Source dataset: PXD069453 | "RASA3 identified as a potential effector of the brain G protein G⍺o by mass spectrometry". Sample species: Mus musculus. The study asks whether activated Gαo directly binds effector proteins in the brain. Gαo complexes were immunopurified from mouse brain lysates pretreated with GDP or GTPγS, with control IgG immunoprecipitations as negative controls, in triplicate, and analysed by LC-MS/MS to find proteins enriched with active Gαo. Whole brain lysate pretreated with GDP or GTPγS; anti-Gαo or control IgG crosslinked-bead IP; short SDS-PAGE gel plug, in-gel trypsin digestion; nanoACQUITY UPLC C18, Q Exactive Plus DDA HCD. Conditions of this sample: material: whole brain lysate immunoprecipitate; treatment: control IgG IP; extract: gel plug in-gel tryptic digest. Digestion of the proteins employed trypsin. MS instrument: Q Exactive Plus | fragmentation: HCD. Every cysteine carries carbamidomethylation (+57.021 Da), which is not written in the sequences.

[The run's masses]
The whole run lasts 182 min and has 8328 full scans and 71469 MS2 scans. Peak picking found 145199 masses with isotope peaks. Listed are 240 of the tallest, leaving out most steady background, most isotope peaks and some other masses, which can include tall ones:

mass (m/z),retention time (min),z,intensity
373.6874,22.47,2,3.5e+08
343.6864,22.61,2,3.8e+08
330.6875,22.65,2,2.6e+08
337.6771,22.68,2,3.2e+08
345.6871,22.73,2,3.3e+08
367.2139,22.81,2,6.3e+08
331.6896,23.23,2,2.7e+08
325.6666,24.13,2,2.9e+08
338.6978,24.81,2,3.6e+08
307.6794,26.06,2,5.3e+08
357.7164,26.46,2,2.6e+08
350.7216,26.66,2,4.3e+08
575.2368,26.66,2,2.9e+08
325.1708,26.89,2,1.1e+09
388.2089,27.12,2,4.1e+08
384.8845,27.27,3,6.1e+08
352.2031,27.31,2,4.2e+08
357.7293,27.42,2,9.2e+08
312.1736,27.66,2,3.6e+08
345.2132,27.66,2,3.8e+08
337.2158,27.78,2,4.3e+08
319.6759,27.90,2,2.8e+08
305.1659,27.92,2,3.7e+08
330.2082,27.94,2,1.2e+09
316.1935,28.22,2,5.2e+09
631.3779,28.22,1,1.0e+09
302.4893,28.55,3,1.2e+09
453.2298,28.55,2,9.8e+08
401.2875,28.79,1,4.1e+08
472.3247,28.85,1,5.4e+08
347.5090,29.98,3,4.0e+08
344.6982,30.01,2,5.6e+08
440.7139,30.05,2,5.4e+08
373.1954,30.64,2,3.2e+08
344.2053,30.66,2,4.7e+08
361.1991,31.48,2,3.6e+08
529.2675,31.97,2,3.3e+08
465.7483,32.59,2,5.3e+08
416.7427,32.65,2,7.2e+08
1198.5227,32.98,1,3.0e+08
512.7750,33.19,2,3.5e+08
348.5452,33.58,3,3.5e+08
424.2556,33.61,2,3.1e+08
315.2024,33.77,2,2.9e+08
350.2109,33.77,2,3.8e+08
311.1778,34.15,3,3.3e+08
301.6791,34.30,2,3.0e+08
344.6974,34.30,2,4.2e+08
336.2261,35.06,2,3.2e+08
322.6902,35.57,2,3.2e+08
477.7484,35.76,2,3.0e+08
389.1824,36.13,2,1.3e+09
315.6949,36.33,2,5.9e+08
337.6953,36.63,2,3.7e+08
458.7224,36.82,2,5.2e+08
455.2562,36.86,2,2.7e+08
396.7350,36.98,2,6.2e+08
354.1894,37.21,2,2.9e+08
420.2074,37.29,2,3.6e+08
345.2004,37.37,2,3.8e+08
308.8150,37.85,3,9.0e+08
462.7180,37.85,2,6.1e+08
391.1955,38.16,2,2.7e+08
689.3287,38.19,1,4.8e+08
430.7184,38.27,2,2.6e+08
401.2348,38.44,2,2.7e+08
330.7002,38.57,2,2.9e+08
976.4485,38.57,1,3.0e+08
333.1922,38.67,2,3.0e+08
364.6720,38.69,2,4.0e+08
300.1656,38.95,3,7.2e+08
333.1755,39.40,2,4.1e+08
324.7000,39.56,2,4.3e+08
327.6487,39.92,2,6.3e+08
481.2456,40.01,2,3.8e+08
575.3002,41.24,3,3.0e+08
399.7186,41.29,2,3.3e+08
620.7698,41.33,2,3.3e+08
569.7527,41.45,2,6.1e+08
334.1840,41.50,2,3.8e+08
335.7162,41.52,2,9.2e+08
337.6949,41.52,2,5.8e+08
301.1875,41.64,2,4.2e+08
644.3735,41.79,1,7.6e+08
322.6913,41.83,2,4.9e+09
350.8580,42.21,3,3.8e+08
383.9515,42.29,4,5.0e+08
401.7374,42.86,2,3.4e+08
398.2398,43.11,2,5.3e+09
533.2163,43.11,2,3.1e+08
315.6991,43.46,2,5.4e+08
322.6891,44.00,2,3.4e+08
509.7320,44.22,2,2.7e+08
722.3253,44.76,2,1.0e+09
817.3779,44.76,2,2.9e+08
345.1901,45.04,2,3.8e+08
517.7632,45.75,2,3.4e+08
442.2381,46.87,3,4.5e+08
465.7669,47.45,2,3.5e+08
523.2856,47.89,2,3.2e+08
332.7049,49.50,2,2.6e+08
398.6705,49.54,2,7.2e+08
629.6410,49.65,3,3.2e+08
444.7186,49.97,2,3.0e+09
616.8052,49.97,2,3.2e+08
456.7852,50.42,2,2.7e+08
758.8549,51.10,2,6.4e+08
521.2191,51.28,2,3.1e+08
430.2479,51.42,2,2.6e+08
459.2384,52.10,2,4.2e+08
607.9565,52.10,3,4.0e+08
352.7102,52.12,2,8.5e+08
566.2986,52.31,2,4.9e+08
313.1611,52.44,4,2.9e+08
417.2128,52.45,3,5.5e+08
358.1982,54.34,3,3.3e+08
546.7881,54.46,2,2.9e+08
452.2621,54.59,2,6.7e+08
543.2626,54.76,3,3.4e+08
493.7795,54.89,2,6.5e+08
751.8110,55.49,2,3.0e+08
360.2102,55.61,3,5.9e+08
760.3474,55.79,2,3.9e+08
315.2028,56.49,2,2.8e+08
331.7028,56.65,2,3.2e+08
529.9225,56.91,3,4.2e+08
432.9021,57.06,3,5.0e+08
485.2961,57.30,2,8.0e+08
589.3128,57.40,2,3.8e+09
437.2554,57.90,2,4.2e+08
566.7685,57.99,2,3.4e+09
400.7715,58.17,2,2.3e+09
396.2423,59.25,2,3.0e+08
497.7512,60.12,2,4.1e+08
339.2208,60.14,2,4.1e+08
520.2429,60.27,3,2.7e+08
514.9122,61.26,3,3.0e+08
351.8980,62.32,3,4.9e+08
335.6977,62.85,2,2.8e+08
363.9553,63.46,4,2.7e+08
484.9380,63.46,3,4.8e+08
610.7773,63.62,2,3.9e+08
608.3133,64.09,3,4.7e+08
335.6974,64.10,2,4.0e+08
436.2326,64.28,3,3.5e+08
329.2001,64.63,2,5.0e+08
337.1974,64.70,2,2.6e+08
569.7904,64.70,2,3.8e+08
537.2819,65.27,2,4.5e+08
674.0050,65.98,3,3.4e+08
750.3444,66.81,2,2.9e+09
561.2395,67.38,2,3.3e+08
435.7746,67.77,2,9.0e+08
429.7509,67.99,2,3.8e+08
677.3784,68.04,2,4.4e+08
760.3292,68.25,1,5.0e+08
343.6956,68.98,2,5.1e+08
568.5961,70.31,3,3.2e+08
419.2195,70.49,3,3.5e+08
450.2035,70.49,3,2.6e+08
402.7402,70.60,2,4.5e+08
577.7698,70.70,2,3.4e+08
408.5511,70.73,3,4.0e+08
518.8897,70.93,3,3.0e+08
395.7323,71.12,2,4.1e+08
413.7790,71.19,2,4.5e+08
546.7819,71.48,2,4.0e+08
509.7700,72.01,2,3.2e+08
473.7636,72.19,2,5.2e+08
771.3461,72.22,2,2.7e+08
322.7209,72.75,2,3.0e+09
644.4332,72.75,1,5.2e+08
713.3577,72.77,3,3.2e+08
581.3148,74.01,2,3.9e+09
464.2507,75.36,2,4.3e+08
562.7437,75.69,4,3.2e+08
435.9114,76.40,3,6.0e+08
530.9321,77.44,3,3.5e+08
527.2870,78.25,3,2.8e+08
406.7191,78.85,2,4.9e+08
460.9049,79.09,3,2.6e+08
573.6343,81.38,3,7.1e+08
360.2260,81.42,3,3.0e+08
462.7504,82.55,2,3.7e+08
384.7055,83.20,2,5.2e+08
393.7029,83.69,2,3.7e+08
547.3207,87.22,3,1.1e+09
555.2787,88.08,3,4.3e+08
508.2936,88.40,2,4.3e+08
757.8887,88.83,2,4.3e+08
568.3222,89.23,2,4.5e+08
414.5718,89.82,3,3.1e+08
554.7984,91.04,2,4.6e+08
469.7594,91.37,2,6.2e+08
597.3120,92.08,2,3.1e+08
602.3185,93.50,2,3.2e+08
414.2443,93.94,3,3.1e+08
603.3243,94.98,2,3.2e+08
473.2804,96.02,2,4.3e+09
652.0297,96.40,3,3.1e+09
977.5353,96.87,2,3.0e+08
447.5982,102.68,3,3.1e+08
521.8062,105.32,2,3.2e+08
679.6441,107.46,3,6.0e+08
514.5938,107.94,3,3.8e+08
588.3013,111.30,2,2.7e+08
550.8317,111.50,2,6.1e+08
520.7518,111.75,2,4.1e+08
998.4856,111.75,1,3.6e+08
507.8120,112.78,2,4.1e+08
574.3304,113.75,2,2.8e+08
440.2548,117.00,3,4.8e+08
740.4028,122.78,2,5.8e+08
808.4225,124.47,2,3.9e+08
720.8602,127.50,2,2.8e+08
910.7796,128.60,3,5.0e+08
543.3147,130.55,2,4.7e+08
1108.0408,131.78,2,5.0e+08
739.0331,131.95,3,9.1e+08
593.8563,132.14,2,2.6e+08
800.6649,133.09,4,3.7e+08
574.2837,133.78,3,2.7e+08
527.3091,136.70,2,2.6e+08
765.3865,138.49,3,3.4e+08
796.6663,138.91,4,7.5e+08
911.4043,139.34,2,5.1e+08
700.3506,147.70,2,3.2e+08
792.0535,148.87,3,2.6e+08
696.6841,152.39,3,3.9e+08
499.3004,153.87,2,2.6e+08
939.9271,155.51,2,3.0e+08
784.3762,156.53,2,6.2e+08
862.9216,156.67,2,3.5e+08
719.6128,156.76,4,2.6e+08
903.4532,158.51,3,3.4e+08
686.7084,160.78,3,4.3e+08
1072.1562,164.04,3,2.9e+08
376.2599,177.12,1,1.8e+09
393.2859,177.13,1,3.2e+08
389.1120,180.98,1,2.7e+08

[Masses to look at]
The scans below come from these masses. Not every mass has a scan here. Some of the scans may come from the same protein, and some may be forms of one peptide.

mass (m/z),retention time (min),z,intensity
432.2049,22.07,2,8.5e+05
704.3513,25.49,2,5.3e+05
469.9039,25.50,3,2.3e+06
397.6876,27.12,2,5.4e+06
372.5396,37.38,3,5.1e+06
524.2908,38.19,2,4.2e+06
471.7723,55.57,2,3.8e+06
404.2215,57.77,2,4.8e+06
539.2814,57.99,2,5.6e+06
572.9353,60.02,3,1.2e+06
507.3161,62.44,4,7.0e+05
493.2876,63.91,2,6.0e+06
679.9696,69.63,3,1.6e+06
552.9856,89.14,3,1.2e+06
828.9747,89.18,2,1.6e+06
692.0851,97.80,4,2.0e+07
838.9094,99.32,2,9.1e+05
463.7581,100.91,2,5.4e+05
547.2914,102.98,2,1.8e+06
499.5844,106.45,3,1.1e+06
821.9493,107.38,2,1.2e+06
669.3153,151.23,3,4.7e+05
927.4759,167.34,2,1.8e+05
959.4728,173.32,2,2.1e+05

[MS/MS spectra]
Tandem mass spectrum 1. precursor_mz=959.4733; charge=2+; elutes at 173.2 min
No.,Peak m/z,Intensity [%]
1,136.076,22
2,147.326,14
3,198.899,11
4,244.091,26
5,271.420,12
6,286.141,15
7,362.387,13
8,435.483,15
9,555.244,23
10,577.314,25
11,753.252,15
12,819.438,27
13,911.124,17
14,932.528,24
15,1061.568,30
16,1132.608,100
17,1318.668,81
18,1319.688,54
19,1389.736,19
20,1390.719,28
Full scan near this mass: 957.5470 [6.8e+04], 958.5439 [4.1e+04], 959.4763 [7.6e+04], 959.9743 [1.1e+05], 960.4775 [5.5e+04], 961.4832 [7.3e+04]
Peak labels: y5 = 577.314, y7 +LE = 819.438, y8 +L = 932.528, y9 +E = 1061.568, y10 +A = 1132.608, y12 +AW = 1389.736, b3 +DGL = 286.141, internal NE = 244.091
Interpretation: DGLNEAWAELLELMGTR - 0.99
From: Spectrin beta chain (Sptbn4, E9PX29)

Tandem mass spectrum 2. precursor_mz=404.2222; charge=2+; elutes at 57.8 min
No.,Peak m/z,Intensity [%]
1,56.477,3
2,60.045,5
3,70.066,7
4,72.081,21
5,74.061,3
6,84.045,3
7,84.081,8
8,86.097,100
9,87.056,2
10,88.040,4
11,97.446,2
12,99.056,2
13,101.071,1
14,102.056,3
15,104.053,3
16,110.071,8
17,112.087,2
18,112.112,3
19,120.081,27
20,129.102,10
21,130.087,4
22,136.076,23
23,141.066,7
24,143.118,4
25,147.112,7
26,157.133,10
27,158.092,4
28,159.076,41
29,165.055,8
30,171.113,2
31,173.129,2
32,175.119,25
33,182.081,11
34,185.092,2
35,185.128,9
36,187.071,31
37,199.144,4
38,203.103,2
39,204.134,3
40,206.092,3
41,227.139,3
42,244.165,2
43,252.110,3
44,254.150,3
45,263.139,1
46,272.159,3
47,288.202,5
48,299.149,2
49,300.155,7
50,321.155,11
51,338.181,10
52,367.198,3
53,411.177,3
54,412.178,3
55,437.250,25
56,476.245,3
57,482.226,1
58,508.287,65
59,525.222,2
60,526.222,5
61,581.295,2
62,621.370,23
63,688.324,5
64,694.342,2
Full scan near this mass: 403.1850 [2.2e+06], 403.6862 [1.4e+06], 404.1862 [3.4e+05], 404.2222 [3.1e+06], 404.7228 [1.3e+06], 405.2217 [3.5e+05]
Peak labels: y1 +R = 175.119, y2 +Y = 338.181, y3 +V = 437.250, y4 +A = 508.287, y5 +L = 621.370, b2 +DA = 187.071, b3 +L = 300.155, y1-NH3 = 158.092, y2-NH3 = 321.155, a1 = 88.040, a2 = 159.076, a3 = 272.159, internal AV-CO = 143.118, internal AL-CO = 157.133, internal AV = 171.113, internal AL = 185.128, internal VY = 263.139, imm(V) = 72.081, imm(L/I) = 86.097, imm(R-NH3) = 112.087, imm(Y) = 136.076
Interpretation: DALAVYR - 0.98
From: Spectrin beta chain (Sptbn4, E9PX29)

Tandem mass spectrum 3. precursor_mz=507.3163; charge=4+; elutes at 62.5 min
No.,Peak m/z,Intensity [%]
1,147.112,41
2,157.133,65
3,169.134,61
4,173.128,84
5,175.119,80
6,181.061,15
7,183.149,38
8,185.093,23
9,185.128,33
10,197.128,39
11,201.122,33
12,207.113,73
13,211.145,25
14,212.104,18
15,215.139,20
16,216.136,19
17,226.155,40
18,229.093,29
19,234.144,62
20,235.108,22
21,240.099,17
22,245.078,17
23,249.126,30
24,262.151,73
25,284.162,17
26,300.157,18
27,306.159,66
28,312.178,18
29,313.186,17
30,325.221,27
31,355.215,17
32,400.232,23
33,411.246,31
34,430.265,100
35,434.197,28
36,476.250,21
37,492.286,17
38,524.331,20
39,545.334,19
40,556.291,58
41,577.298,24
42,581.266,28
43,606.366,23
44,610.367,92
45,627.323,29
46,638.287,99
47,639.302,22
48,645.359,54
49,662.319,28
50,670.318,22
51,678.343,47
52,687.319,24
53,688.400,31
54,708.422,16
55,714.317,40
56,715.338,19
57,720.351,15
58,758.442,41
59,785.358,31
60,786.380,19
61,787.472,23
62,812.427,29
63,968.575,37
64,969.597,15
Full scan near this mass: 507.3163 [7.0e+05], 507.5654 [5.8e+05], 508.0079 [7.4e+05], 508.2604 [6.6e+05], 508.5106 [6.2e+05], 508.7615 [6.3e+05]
Peak labels: y1 +K = 147.112, y2 +S = 234.144, y4 +PV = 430.265, y6 +SQ = 645.359, y7 +L = 758.442, y9 +PI = 968.575, y15++ = 787.472, b2 +KP = 226.155, b3 +V = 325.221, y2-H2O = 216.136
Interpretation: KPVKPPVSPKPILSQPVSK - 0.99
From: Caskin-1 (Caskin1, Q6P9K8)

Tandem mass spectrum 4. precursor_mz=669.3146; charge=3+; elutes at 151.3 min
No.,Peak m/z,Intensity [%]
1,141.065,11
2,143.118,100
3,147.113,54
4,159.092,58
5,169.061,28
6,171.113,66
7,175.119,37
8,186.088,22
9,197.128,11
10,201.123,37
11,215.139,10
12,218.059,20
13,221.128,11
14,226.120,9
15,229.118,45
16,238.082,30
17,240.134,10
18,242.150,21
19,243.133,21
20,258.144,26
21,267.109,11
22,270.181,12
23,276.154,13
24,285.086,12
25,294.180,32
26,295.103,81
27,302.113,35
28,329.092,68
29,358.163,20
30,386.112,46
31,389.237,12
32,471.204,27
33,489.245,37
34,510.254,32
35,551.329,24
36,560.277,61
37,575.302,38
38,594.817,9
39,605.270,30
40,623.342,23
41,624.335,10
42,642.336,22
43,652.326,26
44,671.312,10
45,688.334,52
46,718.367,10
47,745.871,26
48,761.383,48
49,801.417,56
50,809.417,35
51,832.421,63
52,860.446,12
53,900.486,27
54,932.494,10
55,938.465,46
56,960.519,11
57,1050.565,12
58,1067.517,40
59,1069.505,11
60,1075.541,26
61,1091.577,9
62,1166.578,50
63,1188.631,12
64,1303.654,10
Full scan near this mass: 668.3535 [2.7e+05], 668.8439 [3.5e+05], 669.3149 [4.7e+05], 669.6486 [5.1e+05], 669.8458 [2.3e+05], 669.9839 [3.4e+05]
Peak labels: y1 +K = 147.113, y2 +E = 276.154, y3 +L = 389.237, y5 +GE = 575.302, y6 +W = 761.383, y7 +A = 832.421, y8 +K = 960.519, y9 +D = 1075.541, y10 +I = 1188.631, y10++ = 594.817, y11 +D = 1303.654, y11++ = 652.326, y2-H2O = 258.144, b2-H2O = 169.061, b3-H2O = 329.092, b4-H2O = 386.112, imm(W) = 159.092
Interpretation: EGCGIWDIDKAWGELEK - 0.99
From: Spectrin beta chain (Sptbn4, E9PX29)

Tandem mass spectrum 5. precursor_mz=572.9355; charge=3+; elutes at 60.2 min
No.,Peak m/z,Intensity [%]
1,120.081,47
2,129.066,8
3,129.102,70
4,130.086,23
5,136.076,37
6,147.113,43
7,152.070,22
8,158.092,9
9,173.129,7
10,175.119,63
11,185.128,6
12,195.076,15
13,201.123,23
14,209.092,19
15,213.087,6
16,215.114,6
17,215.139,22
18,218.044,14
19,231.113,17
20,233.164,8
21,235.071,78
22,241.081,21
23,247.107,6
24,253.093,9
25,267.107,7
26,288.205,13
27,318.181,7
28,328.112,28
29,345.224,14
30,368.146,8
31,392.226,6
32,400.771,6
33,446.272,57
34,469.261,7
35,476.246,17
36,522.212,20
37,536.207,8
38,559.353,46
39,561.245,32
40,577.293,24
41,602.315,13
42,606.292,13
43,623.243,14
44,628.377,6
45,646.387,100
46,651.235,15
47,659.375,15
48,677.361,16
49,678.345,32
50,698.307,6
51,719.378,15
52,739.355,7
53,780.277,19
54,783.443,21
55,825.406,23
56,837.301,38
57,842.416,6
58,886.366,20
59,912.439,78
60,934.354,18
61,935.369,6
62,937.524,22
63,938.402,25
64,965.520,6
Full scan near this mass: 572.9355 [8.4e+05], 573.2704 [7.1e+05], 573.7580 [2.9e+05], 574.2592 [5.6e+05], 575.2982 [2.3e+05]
Peak labels: y1 +R = 175.119, y3 +LG = 345.224, y4 +T = 446.272, y5 +L = 559.353, y6 +S = 646.387, y7 +H = 783.443, y7++ = 392.226, y9 +GP = 937.524, y9++ = 469.261, y11++ +HE = 602.315, b2 +(pyro)-QE = 241.081, b3 +S = 328.112, b6 +ADH = 651.235, b7 +E = 780.277, b8 +G = 837.301, b9 +P = 934.354, b10++ +H = 536.207, y1-NH3 = 158.092, y2-NH3 = 215.114, y6-H2O = 628.377, a2 = 213.087, a6 = 623.243
Interpretation: (pyro)-QESADHEGPHSLTLGR - 0.99
From: Spectrin beta chain (Sptbn4, E9PX29)

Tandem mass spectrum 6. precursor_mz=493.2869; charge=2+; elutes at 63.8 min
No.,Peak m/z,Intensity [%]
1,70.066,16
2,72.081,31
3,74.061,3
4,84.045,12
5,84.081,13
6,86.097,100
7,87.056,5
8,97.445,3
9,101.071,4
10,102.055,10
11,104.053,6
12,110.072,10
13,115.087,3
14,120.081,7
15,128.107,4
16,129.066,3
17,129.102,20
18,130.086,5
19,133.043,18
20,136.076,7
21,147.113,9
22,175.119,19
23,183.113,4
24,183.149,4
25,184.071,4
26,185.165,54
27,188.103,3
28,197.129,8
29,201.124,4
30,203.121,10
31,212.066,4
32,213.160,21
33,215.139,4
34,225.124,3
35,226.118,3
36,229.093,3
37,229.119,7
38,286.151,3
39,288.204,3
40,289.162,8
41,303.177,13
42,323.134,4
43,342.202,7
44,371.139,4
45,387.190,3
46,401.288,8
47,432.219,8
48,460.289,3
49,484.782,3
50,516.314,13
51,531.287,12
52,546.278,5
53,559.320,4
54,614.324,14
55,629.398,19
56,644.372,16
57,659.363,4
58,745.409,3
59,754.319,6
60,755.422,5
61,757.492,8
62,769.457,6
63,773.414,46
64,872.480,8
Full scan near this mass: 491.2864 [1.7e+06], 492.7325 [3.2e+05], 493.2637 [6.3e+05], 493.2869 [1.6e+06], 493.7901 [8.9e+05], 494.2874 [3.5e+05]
Peak labels: y1 +R = 175.119, y2 +Q = 303.177, y3 +E = 432.219, y4 +V = 531.287, y5 +L = 644.372, y6 +E = 773.414, y7 +V = 872.480, b2 +IV = 213.160, b3 +E = 342.202, y2-NH3 = 286.151, a2 = 185.165, internal VE-CO = 201.124, internal VE = 229.119, imm(V) = 72.081, imm(E-H2O) = 84.045, imm(L/I) = 86.097, imm(Q) = 101.071, imm(E) = 102.055
Interpretation: IVELVEQR - 0.99
From: Spectrin beta chain (Sptbn4, E9PX29)

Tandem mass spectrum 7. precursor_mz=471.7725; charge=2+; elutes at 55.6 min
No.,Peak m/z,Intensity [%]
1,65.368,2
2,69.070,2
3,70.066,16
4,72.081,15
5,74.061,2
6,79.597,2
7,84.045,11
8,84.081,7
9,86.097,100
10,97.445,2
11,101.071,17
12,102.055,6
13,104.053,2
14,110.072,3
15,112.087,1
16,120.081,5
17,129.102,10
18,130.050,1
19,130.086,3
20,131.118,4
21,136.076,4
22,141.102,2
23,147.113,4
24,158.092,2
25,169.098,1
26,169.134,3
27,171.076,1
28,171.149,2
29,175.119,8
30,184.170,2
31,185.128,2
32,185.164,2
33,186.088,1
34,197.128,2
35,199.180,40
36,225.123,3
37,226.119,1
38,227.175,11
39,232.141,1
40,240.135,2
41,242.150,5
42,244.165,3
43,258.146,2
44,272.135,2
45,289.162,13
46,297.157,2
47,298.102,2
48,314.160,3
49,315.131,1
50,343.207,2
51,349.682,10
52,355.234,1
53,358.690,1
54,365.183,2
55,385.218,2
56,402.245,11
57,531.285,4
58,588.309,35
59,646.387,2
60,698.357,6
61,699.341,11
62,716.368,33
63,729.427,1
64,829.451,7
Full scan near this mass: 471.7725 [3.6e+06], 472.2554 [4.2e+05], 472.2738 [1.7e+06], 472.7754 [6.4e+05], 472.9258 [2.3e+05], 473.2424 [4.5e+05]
Peak labels: y1 +R = 175.119, y2 +G = 232.141, y3 +G = 289.162, y4 +L = 402.245, y5 +E = 531.285, y6 +G = 588.309, y7 +Q = 716.368, y7++ = 358.690, y8 +L = 829.451, b2 +IL = 227.175, b3 +Q = 355.234, y1-NH3 = 158.092, y3-NH3 = 272.135, y4-NH3 = 385.218, y7-H2O = 698.357, y7-NH3 = 699.341, y7-H2O++ = 349.682, a2 = 199.180, internal QG = 186.088, internal LQ = 242.150, internal QGE = 315.131, imm(E-H2O) = 84.045, imm(L/I) = 86.097, imm(Q) = 101.071, imm(E) = 102.055, imm(R-NH3) = 112.087
Interpretation: ILQGELGGR - 0.99
From: Spectrin beta chain (Sptbn4, E9PX29)

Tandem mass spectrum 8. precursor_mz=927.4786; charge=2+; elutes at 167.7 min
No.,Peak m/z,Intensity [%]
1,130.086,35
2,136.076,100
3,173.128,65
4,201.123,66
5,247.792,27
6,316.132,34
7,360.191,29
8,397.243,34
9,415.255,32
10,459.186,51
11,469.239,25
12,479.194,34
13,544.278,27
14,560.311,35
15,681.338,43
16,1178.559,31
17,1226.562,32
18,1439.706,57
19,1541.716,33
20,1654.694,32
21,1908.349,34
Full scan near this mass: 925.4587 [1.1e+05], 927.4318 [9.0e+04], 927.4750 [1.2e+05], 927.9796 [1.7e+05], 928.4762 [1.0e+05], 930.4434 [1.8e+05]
Peak labels: y4 = 544.278, y5 +H = 681.338, y11 = 1439.706, b2 +SI = 201.123, b4 +IT = 415.255, y1-NH3 = 130.086, b4-H2O = 397.243, b5-H2O = 560.311, a2 = 173.128, imm(Y) = 136.076
Interpretation: SIITYVVSFYHYFSK - 0.90
From: Spectrin beta chain (Sptbn4, E9PX29)

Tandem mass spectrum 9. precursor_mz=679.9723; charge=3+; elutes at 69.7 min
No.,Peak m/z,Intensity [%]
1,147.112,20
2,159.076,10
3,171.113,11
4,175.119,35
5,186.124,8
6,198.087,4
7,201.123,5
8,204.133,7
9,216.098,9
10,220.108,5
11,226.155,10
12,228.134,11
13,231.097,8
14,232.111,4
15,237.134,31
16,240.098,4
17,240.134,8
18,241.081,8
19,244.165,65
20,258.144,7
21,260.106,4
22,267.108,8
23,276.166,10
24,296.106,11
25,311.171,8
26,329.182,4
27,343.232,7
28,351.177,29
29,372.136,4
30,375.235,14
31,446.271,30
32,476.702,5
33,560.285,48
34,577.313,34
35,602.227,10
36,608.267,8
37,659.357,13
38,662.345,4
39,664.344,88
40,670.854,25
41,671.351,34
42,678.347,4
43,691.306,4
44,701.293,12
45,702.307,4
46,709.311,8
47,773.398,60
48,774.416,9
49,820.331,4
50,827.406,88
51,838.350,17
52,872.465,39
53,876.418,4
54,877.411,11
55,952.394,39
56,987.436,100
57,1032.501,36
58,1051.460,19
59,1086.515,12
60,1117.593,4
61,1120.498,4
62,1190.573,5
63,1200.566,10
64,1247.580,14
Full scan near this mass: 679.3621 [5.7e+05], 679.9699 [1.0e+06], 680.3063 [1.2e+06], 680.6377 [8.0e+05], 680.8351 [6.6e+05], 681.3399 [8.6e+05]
Peak labels: y1 +R = 175.119, y2 +T = 276.166, y3 +V = 375.235, y4 +A = 446.271, y5 +M = 577.313, y6 +S = 664.344, y7 +Y = 827.406, y8 +C = 987.436, y9 +V = 1086.515, b2 +VH = 237.134, b3 +N = 351.177, b5 +PC = 608.267, b6 +T = 709.311, b7 +E = 838.350, b8 +N = 952.394, b8++ = 476.702, b9 +V = 1051.460, y5-NH3 = 560.285, internal AV = 171.113, internal VT = 201.123, internal TE = 231.097, internal VC-CO = 232.111, internal VC = 260.106, internal NPC = 372.136, internal PCTEN = 602.227, internal PCTENV = 701.293
Interpretation: VHNPCTENVCYSMAVTR - 0.99
From: Signal-induced proliferation-associated 1-like protein 3 (Sipa1l3, G3X9J0)

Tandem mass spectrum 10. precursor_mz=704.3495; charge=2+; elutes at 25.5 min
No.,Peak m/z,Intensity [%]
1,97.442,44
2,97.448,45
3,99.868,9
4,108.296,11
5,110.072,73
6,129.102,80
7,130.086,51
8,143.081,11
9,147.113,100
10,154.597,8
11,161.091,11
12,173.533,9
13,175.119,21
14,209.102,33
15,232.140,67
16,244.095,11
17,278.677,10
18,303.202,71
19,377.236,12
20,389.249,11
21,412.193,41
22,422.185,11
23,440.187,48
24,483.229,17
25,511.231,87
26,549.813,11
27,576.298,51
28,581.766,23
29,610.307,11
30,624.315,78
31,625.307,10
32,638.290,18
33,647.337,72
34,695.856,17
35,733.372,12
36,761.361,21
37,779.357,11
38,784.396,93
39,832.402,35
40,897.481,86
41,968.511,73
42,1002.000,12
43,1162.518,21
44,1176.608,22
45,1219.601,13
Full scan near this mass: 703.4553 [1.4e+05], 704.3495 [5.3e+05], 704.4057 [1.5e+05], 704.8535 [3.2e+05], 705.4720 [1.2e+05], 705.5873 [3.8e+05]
Peak labels: y1 +K = 147.113, y3 +GV = 303.202, y6 +GSE = 576.298, y7 +A = 647.337, y8 +H = 784.396, y9 +L = 897.481, y10 +A = 968.511, y13 +GGH = 1219.601, y13++ = 610.307, b5 = 440.187, b6 +A = 511.231, b7 +L = 624.315, b8 +H = 761.361, b9 +A = 832.402, b13 = 1162.518, b13++ = 581.766, y1-H2O = 129.102, y1-NH3 = 130.086, b5-H2O = 422.185, a2 = 161.091, a5 = 412.193, a6 = 483.229, a8 = 733.372, internal HA = 209.102, imm(H) = 110.072
Interpretation: STGGHALHAGSEGVK - 0.99
From: Caskin-1 (Caskin1, Q6P9K8)

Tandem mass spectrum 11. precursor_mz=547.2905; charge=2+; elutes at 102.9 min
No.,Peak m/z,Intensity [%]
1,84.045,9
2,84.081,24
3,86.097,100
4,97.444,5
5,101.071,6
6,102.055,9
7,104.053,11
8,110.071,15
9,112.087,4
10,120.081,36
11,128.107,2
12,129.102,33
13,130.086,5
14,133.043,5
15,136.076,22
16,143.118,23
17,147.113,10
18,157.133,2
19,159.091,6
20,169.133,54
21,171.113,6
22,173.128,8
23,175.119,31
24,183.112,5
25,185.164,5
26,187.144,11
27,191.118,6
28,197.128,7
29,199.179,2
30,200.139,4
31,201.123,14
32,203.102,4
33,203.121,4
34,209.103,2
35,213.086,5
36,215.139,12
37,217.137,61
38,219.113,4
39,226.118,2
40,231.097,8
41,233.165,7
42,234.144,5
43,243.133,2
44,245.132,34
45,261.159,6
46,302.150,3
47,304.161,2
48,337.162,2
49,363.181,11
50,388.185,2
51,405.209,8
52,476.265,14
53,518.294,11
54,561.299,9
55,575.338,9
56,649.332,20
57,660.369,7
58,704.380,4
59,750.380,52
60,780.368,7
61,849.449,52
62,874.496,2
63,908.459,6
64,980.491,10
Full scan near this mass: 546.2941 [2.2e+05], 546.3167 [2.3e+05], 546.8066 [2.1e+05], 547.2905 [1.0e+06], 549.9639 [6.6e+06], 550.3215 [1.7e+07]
Peak labels: y1 +R = 175.119, y2 +E = 304.161, y3 +T = 405.209, y4 +L = 518.294, y5 +M = 649.332, y6 +T = 750.380, y7 +V = 849.449, y8 +M = 980.491, b2 +LM = 245.132, y3-NH3 = 388.185, a2 = 217.137, internal VT-CO = 173.128, internal VT-H2O = 183.112, internal LT-CO = 187.144, internal LT-H2O = 197.128, internal VT = 201.123, internal TE-CO = 203.102, internal TE-H2O = 213.086, internal LT = 215.139, internal TE = 231.097, imm(E-H2O) = 84.045, imm(L/I) = 86.097, imm(E) = 102.055, imm(M) = 104.053, imm(R-NH3) = 112.087
Interpretation: LMVTMLTER - 0.99
From: Liprin-alpha-3 (Ppfia3, P60469)

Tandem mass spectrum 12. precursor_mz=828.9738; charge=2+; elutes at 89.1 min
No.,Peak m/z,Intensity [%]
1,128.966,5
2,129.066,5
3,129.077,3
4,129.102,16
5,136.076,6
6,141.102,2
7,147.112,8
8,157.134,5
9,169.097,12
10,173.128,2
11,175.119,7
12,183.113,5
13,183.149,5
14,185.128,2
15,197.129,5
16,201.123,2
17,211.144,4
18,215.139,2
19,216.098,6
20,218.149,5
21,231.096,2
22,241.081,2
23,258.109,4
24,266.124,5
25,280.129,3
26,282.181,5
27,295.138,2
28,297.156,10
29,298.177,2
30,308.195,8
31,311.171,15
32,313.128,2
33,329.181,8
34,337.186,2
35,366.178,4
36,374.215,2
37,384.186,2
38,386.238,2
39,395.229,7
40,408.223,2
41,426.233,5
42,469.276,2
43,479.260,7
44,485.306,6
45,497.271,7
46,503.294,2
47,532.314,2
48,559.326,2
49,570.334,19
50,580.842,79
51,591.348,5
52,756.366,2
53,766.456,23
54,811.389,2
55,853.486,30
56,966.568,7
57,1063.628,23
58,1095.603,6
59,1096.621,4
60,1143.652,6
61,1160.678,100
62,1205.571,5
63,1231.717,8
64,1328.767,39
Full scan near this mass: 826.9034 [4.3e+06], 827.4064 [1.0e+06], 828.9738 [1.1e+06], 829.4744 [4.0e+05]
Peak labels: y1 +R = 175.119, y3 +AQ = 374.215, y5 +PV = 570.334, y7 +PV = 766.456, y8 +S = 853.486, y9 +I = 966.568, y10 +P = 1063.628, y10++ = 532.314, y11 +P = 1160.678, y11++ = 580.842, y12 +A = 1231.717, y13 +P = 1328.767, b2 +LS = 201.123, b3 +Q = 329.181, b4 +P = 426.233, b5 +A = 497.271, y11-NH3 = 1143.652, b2-H2O = 183.113, b3-H2O = 311.171, b4-H2O = 408.223, b5-H2O = 479.260, a2 = 173.128, a5 = 469.276, internal PA-CO = 141.102, internal PA = 169.097, internal PI-CO = 183.149, internal PV = 197.129, internal PI = 211.144, internal SQ = 216.098, internal QPA = 297.156, internal PIS = 298.177, internal PPI = 308.195, internal SQPA = 384.186, internal PPIS = 395.229, internal PPISPV = 591.348
Interpretation: LSQPAPPISPVPVAQR - 0.99
From: Taperin (Tprn, A2AI08)

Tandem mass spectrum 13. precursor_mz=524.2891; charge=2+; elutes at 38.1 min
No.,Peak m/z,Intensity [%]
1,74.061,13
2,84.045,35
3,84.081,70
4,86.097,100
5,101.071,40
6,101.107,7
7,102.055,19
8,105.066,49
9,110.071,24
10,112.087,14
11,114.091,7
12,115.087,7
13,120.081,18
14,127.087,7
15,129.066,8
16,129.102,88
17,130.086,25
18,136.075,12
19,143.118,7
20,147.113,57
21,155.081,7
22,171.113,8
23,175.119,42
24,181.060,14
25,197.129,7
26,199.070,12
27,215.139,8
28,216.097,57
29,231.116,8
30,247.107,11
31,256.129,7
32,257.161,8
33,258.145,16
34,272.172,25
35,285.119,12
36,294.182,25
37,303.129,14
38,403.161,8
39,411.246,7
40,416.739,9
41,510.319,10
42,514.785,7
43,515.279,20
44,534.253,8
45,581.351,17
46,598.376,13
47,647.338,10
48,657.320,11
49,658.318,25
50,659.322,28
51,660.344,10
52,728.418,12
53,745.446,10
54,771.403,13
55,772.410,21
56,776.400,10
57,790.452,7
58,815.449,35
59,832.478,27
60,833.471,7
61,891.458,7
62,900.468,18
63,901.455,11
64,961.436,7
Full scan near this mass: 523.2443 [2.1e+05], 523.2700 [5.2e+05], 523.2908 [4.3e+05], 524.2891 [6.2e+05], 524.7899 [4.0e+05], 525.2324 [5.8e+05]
Peak labels: y1 +R = 175.119, y2 +P = 272.172, y5 +AVR = 598.376, y6 +F = 745.446, y7 +S = 832.478, y7++ = 416.739, b2 +SQ = 216.097, b3 +S = 303.129, b7 = 776.400, y3-NH3 = 411.246, y4-NH3 = 510.319, y5-NH3 = 581.351, y6-NH3 = 728.418, y7-NH3 = 815.449, b2-NH3 = 199.070, b3-H2O = 285.119, prec-H2O++ = 515.279, imm(Q-NH3) = 84.045, imm(Q) = 101.071, imm(R-NH3) = 112.087, imm(F) = 120.081
Interpretation: SQSFAVRPR - 0.99
From: Caskin-1 (Caskin1, Q6P9K8)

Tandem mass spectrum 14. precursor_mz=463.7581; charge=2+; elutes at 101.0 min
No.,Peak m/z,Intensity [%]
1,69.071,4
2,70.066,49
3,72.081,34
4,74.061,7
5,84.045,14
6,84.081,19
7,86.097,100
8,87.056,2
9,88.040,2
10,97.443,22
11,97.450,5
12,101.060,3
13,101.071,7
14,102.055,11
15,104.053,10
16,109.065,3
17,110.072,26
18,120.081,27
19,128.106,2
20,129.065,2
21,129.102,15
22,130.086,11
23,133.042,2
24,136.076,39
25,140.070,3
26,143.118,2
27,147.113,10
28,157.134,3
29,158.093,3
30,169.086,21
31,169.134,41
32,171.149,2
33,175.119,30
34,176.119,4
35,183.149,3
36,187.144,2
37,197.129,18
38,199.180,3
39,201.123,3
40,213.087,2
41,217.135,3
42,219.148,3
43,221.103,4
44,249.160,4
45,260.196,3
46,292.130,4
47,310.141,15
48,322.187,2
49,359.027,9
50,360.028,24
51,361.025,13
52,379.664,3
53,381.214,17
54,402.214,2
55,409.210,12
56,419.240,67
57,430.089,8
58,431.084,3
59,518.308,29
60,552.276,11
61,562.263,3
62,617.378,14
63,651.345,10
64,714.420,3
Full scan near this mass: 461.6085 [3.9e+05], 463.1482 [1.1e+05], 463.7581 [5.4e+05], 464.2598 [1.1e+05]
Peak labels: y1 +R = 175.119, y2 +F = 322.187, y3 +P = 419.240, y4 +V = 518.308, y5 +V = 617.378, b2 +(pyro)-QT = 213.087, b3 +P = 310.141, b4 +V = 409.210, y1-NH3 = 158.093, y3-NH3 = 402.214, b3-H2O = 292.130, a1 = 84.045, a4 = 381.214, imm(P) = 70.066, imm(V) = 72.081, imm(T) = 74.061, imm(Q) = 101.071, imm(F) = 120.081
Interpretation: (pyro)-QTPVVPFR - 0.99
From: Signal-induced proliferation-associated 1-like protein 3 (Sipa1l3, G3X9J0)

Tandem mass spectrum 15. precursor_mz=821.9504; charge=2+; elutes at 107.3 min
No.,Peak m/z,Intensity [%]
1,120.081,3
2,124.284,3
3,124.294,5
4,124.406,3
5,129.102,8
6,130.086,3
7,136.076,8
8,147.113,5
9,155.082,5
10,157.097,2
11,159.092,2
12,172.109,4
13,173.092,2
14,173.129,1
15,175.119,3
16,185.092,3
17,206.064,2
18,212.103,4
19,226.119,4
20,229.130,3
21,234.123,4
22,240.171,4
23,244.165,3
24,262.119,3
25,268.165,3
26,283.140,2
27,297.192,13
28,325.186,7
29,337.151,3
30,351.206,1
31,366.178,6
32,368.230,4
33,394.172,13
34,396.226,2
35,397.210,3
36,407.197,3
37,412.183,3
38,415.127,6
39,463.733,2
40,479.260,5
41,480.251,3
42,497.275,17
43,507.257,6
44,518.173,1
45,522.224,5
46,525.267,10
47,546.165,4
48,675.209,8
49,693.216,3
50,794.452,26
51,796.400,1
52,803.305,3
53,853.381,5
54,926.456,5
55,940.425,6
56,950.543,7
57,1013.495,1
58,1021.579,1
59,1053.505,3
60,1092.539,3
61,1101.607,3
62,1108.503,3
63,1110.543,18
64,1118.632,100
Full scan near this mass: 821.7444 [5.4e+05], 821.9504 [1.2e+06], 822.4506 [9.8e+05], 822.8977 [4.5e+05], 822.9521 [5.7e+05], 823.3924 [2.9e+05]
Peak labels: y1 +R = 175.119, y7 = 794.452, y9 +GV = 950.543, y10 +A = 1021.579, y11 +P = 1118.632, b5 = 412.183, b6 +I = 525.267, y4-NH3 = 480.251, y11-NH3 = 1101.607, b4-H2O = 337.151, b5-H2O = 394.172, b6-H2O = 507.257, a2 = 173.092, a6 = 497.275, internal GV-CO = 129.102, internal GP = 155.082, internal GV = 157.097, internal PS = 185.092, internal GPG = 212.103, internal PQ = 226.119, internal PGI = 268.165, internal AGPG = 283.140, internal GPGI = 325.186
Interpretation: EAGPGIPAGVPSLPQPR - 0.90
From: Spectrin beta chain (Sptbn4, E9PX29)

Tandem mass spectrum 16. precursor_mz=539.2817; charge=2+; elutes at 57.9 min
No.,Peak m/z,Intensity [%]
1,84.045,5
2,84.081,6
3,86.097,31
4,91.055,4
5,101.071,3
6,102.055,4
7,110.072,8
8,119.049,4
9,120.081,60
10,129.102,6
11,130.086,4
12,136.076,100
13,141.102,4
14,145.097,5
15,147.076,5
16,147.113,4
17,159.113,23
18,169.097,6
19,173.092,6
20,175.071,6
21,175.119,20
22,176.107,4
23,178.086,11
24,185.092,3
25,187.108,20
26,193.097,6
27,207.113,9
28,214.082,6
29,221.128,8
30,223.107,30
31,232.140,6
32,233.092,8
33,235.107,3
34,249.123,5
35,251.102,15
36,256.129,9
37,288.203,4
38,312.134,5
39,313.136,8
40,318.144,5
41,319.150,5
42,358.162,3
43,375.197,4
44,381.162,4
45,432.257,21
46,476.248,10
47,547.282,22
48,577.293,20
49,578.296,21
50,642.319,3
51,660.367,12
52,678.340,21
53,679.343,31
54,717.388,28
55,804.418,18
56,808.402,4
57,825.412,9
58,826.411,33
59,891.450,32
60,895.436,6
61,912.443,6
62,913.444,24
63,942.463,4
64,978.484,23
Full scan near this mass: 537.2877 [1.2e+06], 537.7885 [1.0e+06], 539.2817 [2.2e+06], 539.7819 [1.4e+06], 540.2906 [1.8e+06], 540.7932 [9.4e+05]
Peak labels: y1 +R = 175.119, y2 +G = 232.140, y4 +SL = 432.257, y5 +D = 547.282, y6 +L = 660.367, y7 +G = 717.388, y8 +S = 804.418, y9 +S = 891.450, y10 +S = 978.484, b2 +VS = 187.108, b2-H2O = 169.097, b3-H2O = 256.129, a2 = 159.113, imm(L/I) = 86.097
Interpretation: VSSSGLDSLGR - 0.99
From: Liprin-alpha-3 (Ppfia3, P60469)

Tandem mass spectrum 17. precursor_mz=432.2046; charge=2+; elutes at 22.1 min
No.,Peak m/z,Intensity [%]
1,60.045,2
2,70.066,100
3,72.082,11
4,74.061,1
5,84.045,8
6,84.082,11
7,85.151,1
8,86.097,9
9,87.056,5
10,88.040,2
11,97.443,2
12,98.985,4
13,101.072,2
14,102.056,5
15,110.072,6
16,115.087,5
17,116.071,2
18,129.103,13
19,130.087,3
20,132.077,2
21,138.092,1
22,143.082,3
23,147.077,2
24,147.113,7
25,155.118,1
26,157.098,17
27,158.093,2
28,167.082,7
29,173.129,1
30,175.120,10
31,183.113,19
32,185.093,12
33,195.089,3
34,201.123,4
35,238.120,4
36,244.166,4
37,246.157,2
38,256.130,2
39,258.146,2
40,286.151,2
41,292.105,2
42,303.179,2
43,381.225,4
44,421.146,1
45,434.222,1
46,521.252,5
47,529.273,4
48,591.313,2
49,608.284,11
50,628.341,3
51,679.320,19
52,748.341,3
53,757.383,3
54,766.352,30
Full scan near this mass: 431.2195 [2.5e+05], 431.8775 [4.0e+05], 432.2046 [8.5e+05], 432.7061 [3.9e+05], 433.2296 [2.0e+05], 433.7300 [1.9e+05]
Peak labels: y1 +R = 175.120, y2 +Q = 303.179, y3 +M = 434.222, y4 +S = 521.252, y5 +S = 608.284, y6 +A = 679.320, y7 +S = 766.352, b2 +PS = 185.093, b3 +A = 256.130, y1-NH3 = 158.093, y2-NH3 = 286.151, y7-H2O = 748.341, b2-H2O = 167.082, b3-H2O = 238.120, a2 = 157.098, imm(S) = 60.045, imm(P) = 70.066, imm(Q-NH3) = 84.045, imm(Q) = 101.072
Interpretation: PSASSMQR - 0.99
From: Spectrin beta chain (Sptbn4, E9PX29)

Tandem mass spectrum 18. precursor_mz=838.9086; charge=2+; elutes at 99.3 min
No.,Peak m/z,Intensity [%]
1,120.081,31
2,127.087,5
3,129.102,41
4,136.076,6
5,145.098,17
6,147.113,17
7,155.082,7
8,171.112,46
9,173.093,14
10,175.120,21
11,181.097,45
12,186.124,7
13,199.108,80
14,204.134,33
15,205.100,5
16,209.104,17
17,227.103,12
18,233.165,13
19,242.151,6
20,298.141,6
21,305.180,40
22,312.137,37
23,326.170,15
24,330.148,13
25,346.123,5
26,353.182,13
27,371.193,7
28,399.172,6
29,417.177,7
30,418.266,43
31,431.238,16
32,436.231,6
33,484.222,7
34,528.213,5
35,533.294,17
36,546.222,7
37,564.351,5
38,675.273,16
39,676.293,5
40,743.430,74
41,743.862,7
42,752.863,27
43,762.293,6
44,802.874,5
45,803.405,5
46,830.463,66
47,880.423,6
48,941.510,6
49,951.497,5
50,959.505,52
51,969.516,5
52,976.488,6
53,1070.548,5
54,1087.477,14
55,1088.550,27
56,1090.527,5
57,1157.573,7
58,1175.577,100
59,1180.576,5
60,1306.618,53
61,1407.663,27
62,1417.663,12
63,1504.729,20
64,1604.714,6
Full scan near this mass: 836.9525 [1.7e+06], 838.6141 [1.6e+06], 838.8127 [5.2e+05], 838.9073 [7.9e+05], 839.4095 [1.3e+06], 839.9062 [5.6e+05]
Peak labels: y1 +K = 147.113, y2 +G = 204.134, y3 +T = 305.180, y4 +L = 418.266, y5 +D = 533.294, y7 +PL = 743.430, y8 +S = 830.463, y9 +E = 959.505, y10 +E = 1088.550, y11 +S = 1175.577, y12 +M = 1306.618, y13 +T = 1407.663, y14 +P = 1504.729, y14++ = 752.863, b2 +AT = 173.093, b4 +PT = 371.193, y1-H2O = 129.102, y2-H2O = 186.124, y11-H2O = 1157.573, y14-H2O++ = 743.862, b2-H2O = 155.082, b4-H2O = 353.182, b5-H2O = 484.222, a2 = 145.098, a3 = 242.151, internal TP-CO = 171.112, internal TP-H2O = 181.097, internal TP = 199.108, internal PTM-H2O = 312.137, internal PLD = 326.170, internal PTM = 330.148, internal SEE = 346.123, internal PTMS = 417.177, internal PTMSE = 546.222
Interpretation: ATPTMSEESPLDLTGK - 0.99
From: Signal-induced proliferation-associated 1-like protein 3 (Sipa1l3, G3X9J0)

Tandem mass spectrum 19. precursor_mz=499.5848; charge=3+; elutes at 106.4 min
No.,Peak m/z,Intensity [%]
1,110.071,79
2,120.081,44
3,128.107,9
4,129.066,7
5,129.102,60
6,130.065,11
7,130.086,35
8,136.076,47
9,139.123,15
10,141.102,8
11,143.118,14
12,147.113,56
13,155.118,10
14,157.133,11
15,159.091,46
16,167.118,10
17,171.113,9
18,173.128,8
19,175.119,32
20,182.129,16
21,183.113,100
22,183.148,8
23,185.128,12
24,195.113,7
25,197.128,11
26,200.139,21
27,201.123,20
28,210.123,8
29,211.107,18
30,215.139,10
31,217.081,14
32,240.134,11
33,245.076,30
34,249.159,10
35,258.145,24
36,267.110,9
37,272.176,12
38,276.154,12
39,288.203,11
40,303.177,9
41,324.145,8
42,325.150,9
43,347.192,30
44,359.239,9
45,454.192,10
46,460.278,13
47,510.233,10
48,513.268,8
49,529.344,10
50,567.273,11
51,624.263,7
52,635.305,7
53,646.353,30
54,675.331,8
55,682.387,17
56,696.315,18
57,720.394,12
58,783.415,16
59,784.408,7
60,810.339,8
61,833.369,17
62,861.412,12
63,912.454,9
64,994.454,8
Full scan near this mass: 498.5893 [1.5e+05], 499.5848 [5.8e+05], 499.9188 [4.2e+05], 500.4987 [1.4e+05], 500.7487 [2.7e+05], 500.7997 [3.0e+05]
Peak labels: y1 +K = 147.113, y2 +E = 276.154, y3 +A = 347.192, y4 +I = 460.278, y5 +W = 646.353, y6 +H = 783.415, y7 +E = 912.454, y8++ +L = 513.268, y10++ +DE = 635.305, y1-H2O = 129.102, y1-NH3 = 130.086, y2-H2O = 258.145, b2-H2O = 210.123, b2-NH3 = 211.107, b3-H2O = 325.150, b4-H2O = 454.192, b5-H2O = 567.273, b6-H2O = 696.315, b7-H2O = 833.369, b8-H2O++ = 510.233, a2 = 200.139, internal IA-CO = 157.133, internal IA = 185.128, internal DE-CO = 217.081, internal DE = 245.076, internal EH = 267.110, internal HW = 324.145, imm(H) = 110.071, imm(W) = 159.091
Interpretation: QVDELEHWIAEK - 0.99
From: Spectrin beta chain (Sptbn4, E9PX29)

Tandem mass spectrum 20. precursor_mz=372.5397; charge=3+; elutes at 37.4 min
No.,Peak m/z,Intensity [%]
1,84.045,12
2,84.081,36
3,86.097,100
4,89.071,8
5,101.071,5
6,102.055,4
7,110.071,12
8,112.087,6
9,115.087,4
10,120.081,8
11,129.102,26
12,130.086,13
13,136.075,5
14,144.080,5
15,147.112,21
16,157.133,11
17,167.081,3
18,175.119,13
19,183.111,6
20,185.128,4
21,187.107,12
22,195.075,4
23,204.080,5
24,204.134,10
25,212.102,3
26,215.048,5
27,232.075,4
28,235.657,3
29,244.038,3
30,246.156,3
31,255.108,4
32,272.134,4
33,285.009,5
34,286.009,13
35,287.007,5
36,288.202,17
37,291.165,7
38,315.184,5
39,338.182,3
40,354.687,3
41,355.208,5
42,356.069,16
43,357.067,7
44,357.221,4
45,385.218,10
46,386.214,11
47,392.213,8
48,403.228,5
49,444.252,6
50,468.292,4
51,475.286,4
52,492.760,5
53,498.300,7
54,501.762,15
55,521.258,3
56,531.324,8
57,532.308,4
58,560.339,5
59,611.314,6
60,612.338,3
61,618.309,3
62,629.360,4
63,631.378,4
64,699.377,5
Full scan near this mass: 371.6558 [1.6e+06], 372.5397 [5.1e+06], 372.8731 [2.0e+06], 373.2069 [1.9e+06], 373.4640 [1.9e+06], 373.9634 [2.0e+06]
Peak labels: y1 +K = 147.112, y2 +G = 204.134, y3 +S = 291.165, y4 +T = 392.213, y5 +E = 521.258, y6 +P = 618.309, y8++ +RL = 444.252, y9++ +D = 501.762, b3 +IDR = 385.218, b4 +L = 498.300, y1-H2O = 129.102, y1-NH3 = 130.086, y2-NH3 = 187.107, y9-H2O++ = 492.760, a3 = 357.221, imm(E-H2O) = 84.045, imm(K-NH3) = 84.081, imm(L/I) = 86.097, imm(E) = 102.055, imm(R-NH3) = 112.087
Interpretation: IDRLPETSGK - 0.99
From: Spectrin beta chain (Sptbn4, E9PX29)

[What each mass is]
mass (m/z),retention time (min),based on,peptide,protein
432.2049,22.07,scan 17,PSASSMQR,Sptbn4
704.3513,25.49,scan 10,STGGHALHAGSEGVK,Caskin1
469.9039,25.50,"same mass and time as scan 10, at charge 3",STGGHALHAGSEGVK,Caskin1
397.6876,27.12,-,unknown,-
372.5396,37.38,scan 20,IDRLPETSGK,Sptbn4
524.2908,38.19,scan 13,SQSFAVRPR,Caskin1
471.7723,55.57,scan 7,ILQGELGGR,Sptbn4
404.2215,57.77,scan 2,DALAVYR,Sptbn4
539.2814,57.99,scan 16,VSSSGLDSLGR,Ppfia3
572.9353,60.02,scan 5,(pyro)-QESADHEGPHSLTLGR,Sptbn4
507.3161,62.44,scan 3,KPVKPPVSPKPILSQPVSK,Caskin1
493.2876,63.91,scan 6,IVELVEQR,Sptbn4
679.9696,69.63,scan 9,VHNPCTENVCYSMAVTR,Sipa1l3
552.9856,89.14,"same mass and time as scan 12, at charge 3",LSQPAPPISPVPVAQR,Tprn
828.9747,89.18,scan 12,LSQPAPPISPVPVAQR,Tprn
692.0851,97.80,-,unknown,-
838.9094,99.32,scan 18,ATPTMSEESPLDLTGK,Sipa1l3
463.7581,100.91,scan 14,(pyro)-QTPVVPFR,Sipa1l3
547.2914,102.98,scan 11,LMVTMLTER,Ppfia3
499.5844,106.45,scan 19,QVDELEHWIAEK,Sptbn4
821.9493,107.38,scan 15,EAGPGIPAGVPSLPQPR,Sptbn4
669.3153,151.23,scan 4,EGCGIWDIDKAWGELEK,Sptbn4
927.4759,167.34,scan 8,SIITYVVSFYHYFSK,Sptbn4
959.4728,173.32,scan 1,DGLNEAWAELLELMGTR,Sptbn4

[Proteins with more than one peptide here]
- Scans 1, 2, 4, 5, 6, 7, 8, 15, 17, 19 and 20: 11 peptides of Spectrin beta chain (Sptbn4, E9PX29). These scans cover residues 273-287, 393-409, 699-707, 875-881, 968-975, 1731-1742, 1806-1822, 1864-1871, 2188-2197, 2266-2281 and 2330-2346 of its 2561 residues.
- Scans 3, 10 and 13: 3 peptides of Caskin-1 (Caskin1, Q6P9K8). These scans cover residues 399-413, 935-943 and 1222-1240 of its 1431 residues.
- Scans 9, 14 and 18: 3 peptides of Signal-induced proliferation-associated 1-like protein 3 (Sipa1l3, G3X9J0). These scans cover residues 747-763, 1110-1117 and 1697-1712 of its 1776 residues.
- Scans 11 and 16: 2 peptides of Liprin-alpha-3 (Ppfia3, P60469). These scans cover residues 31-39 and 638-648 of its 1194 residues.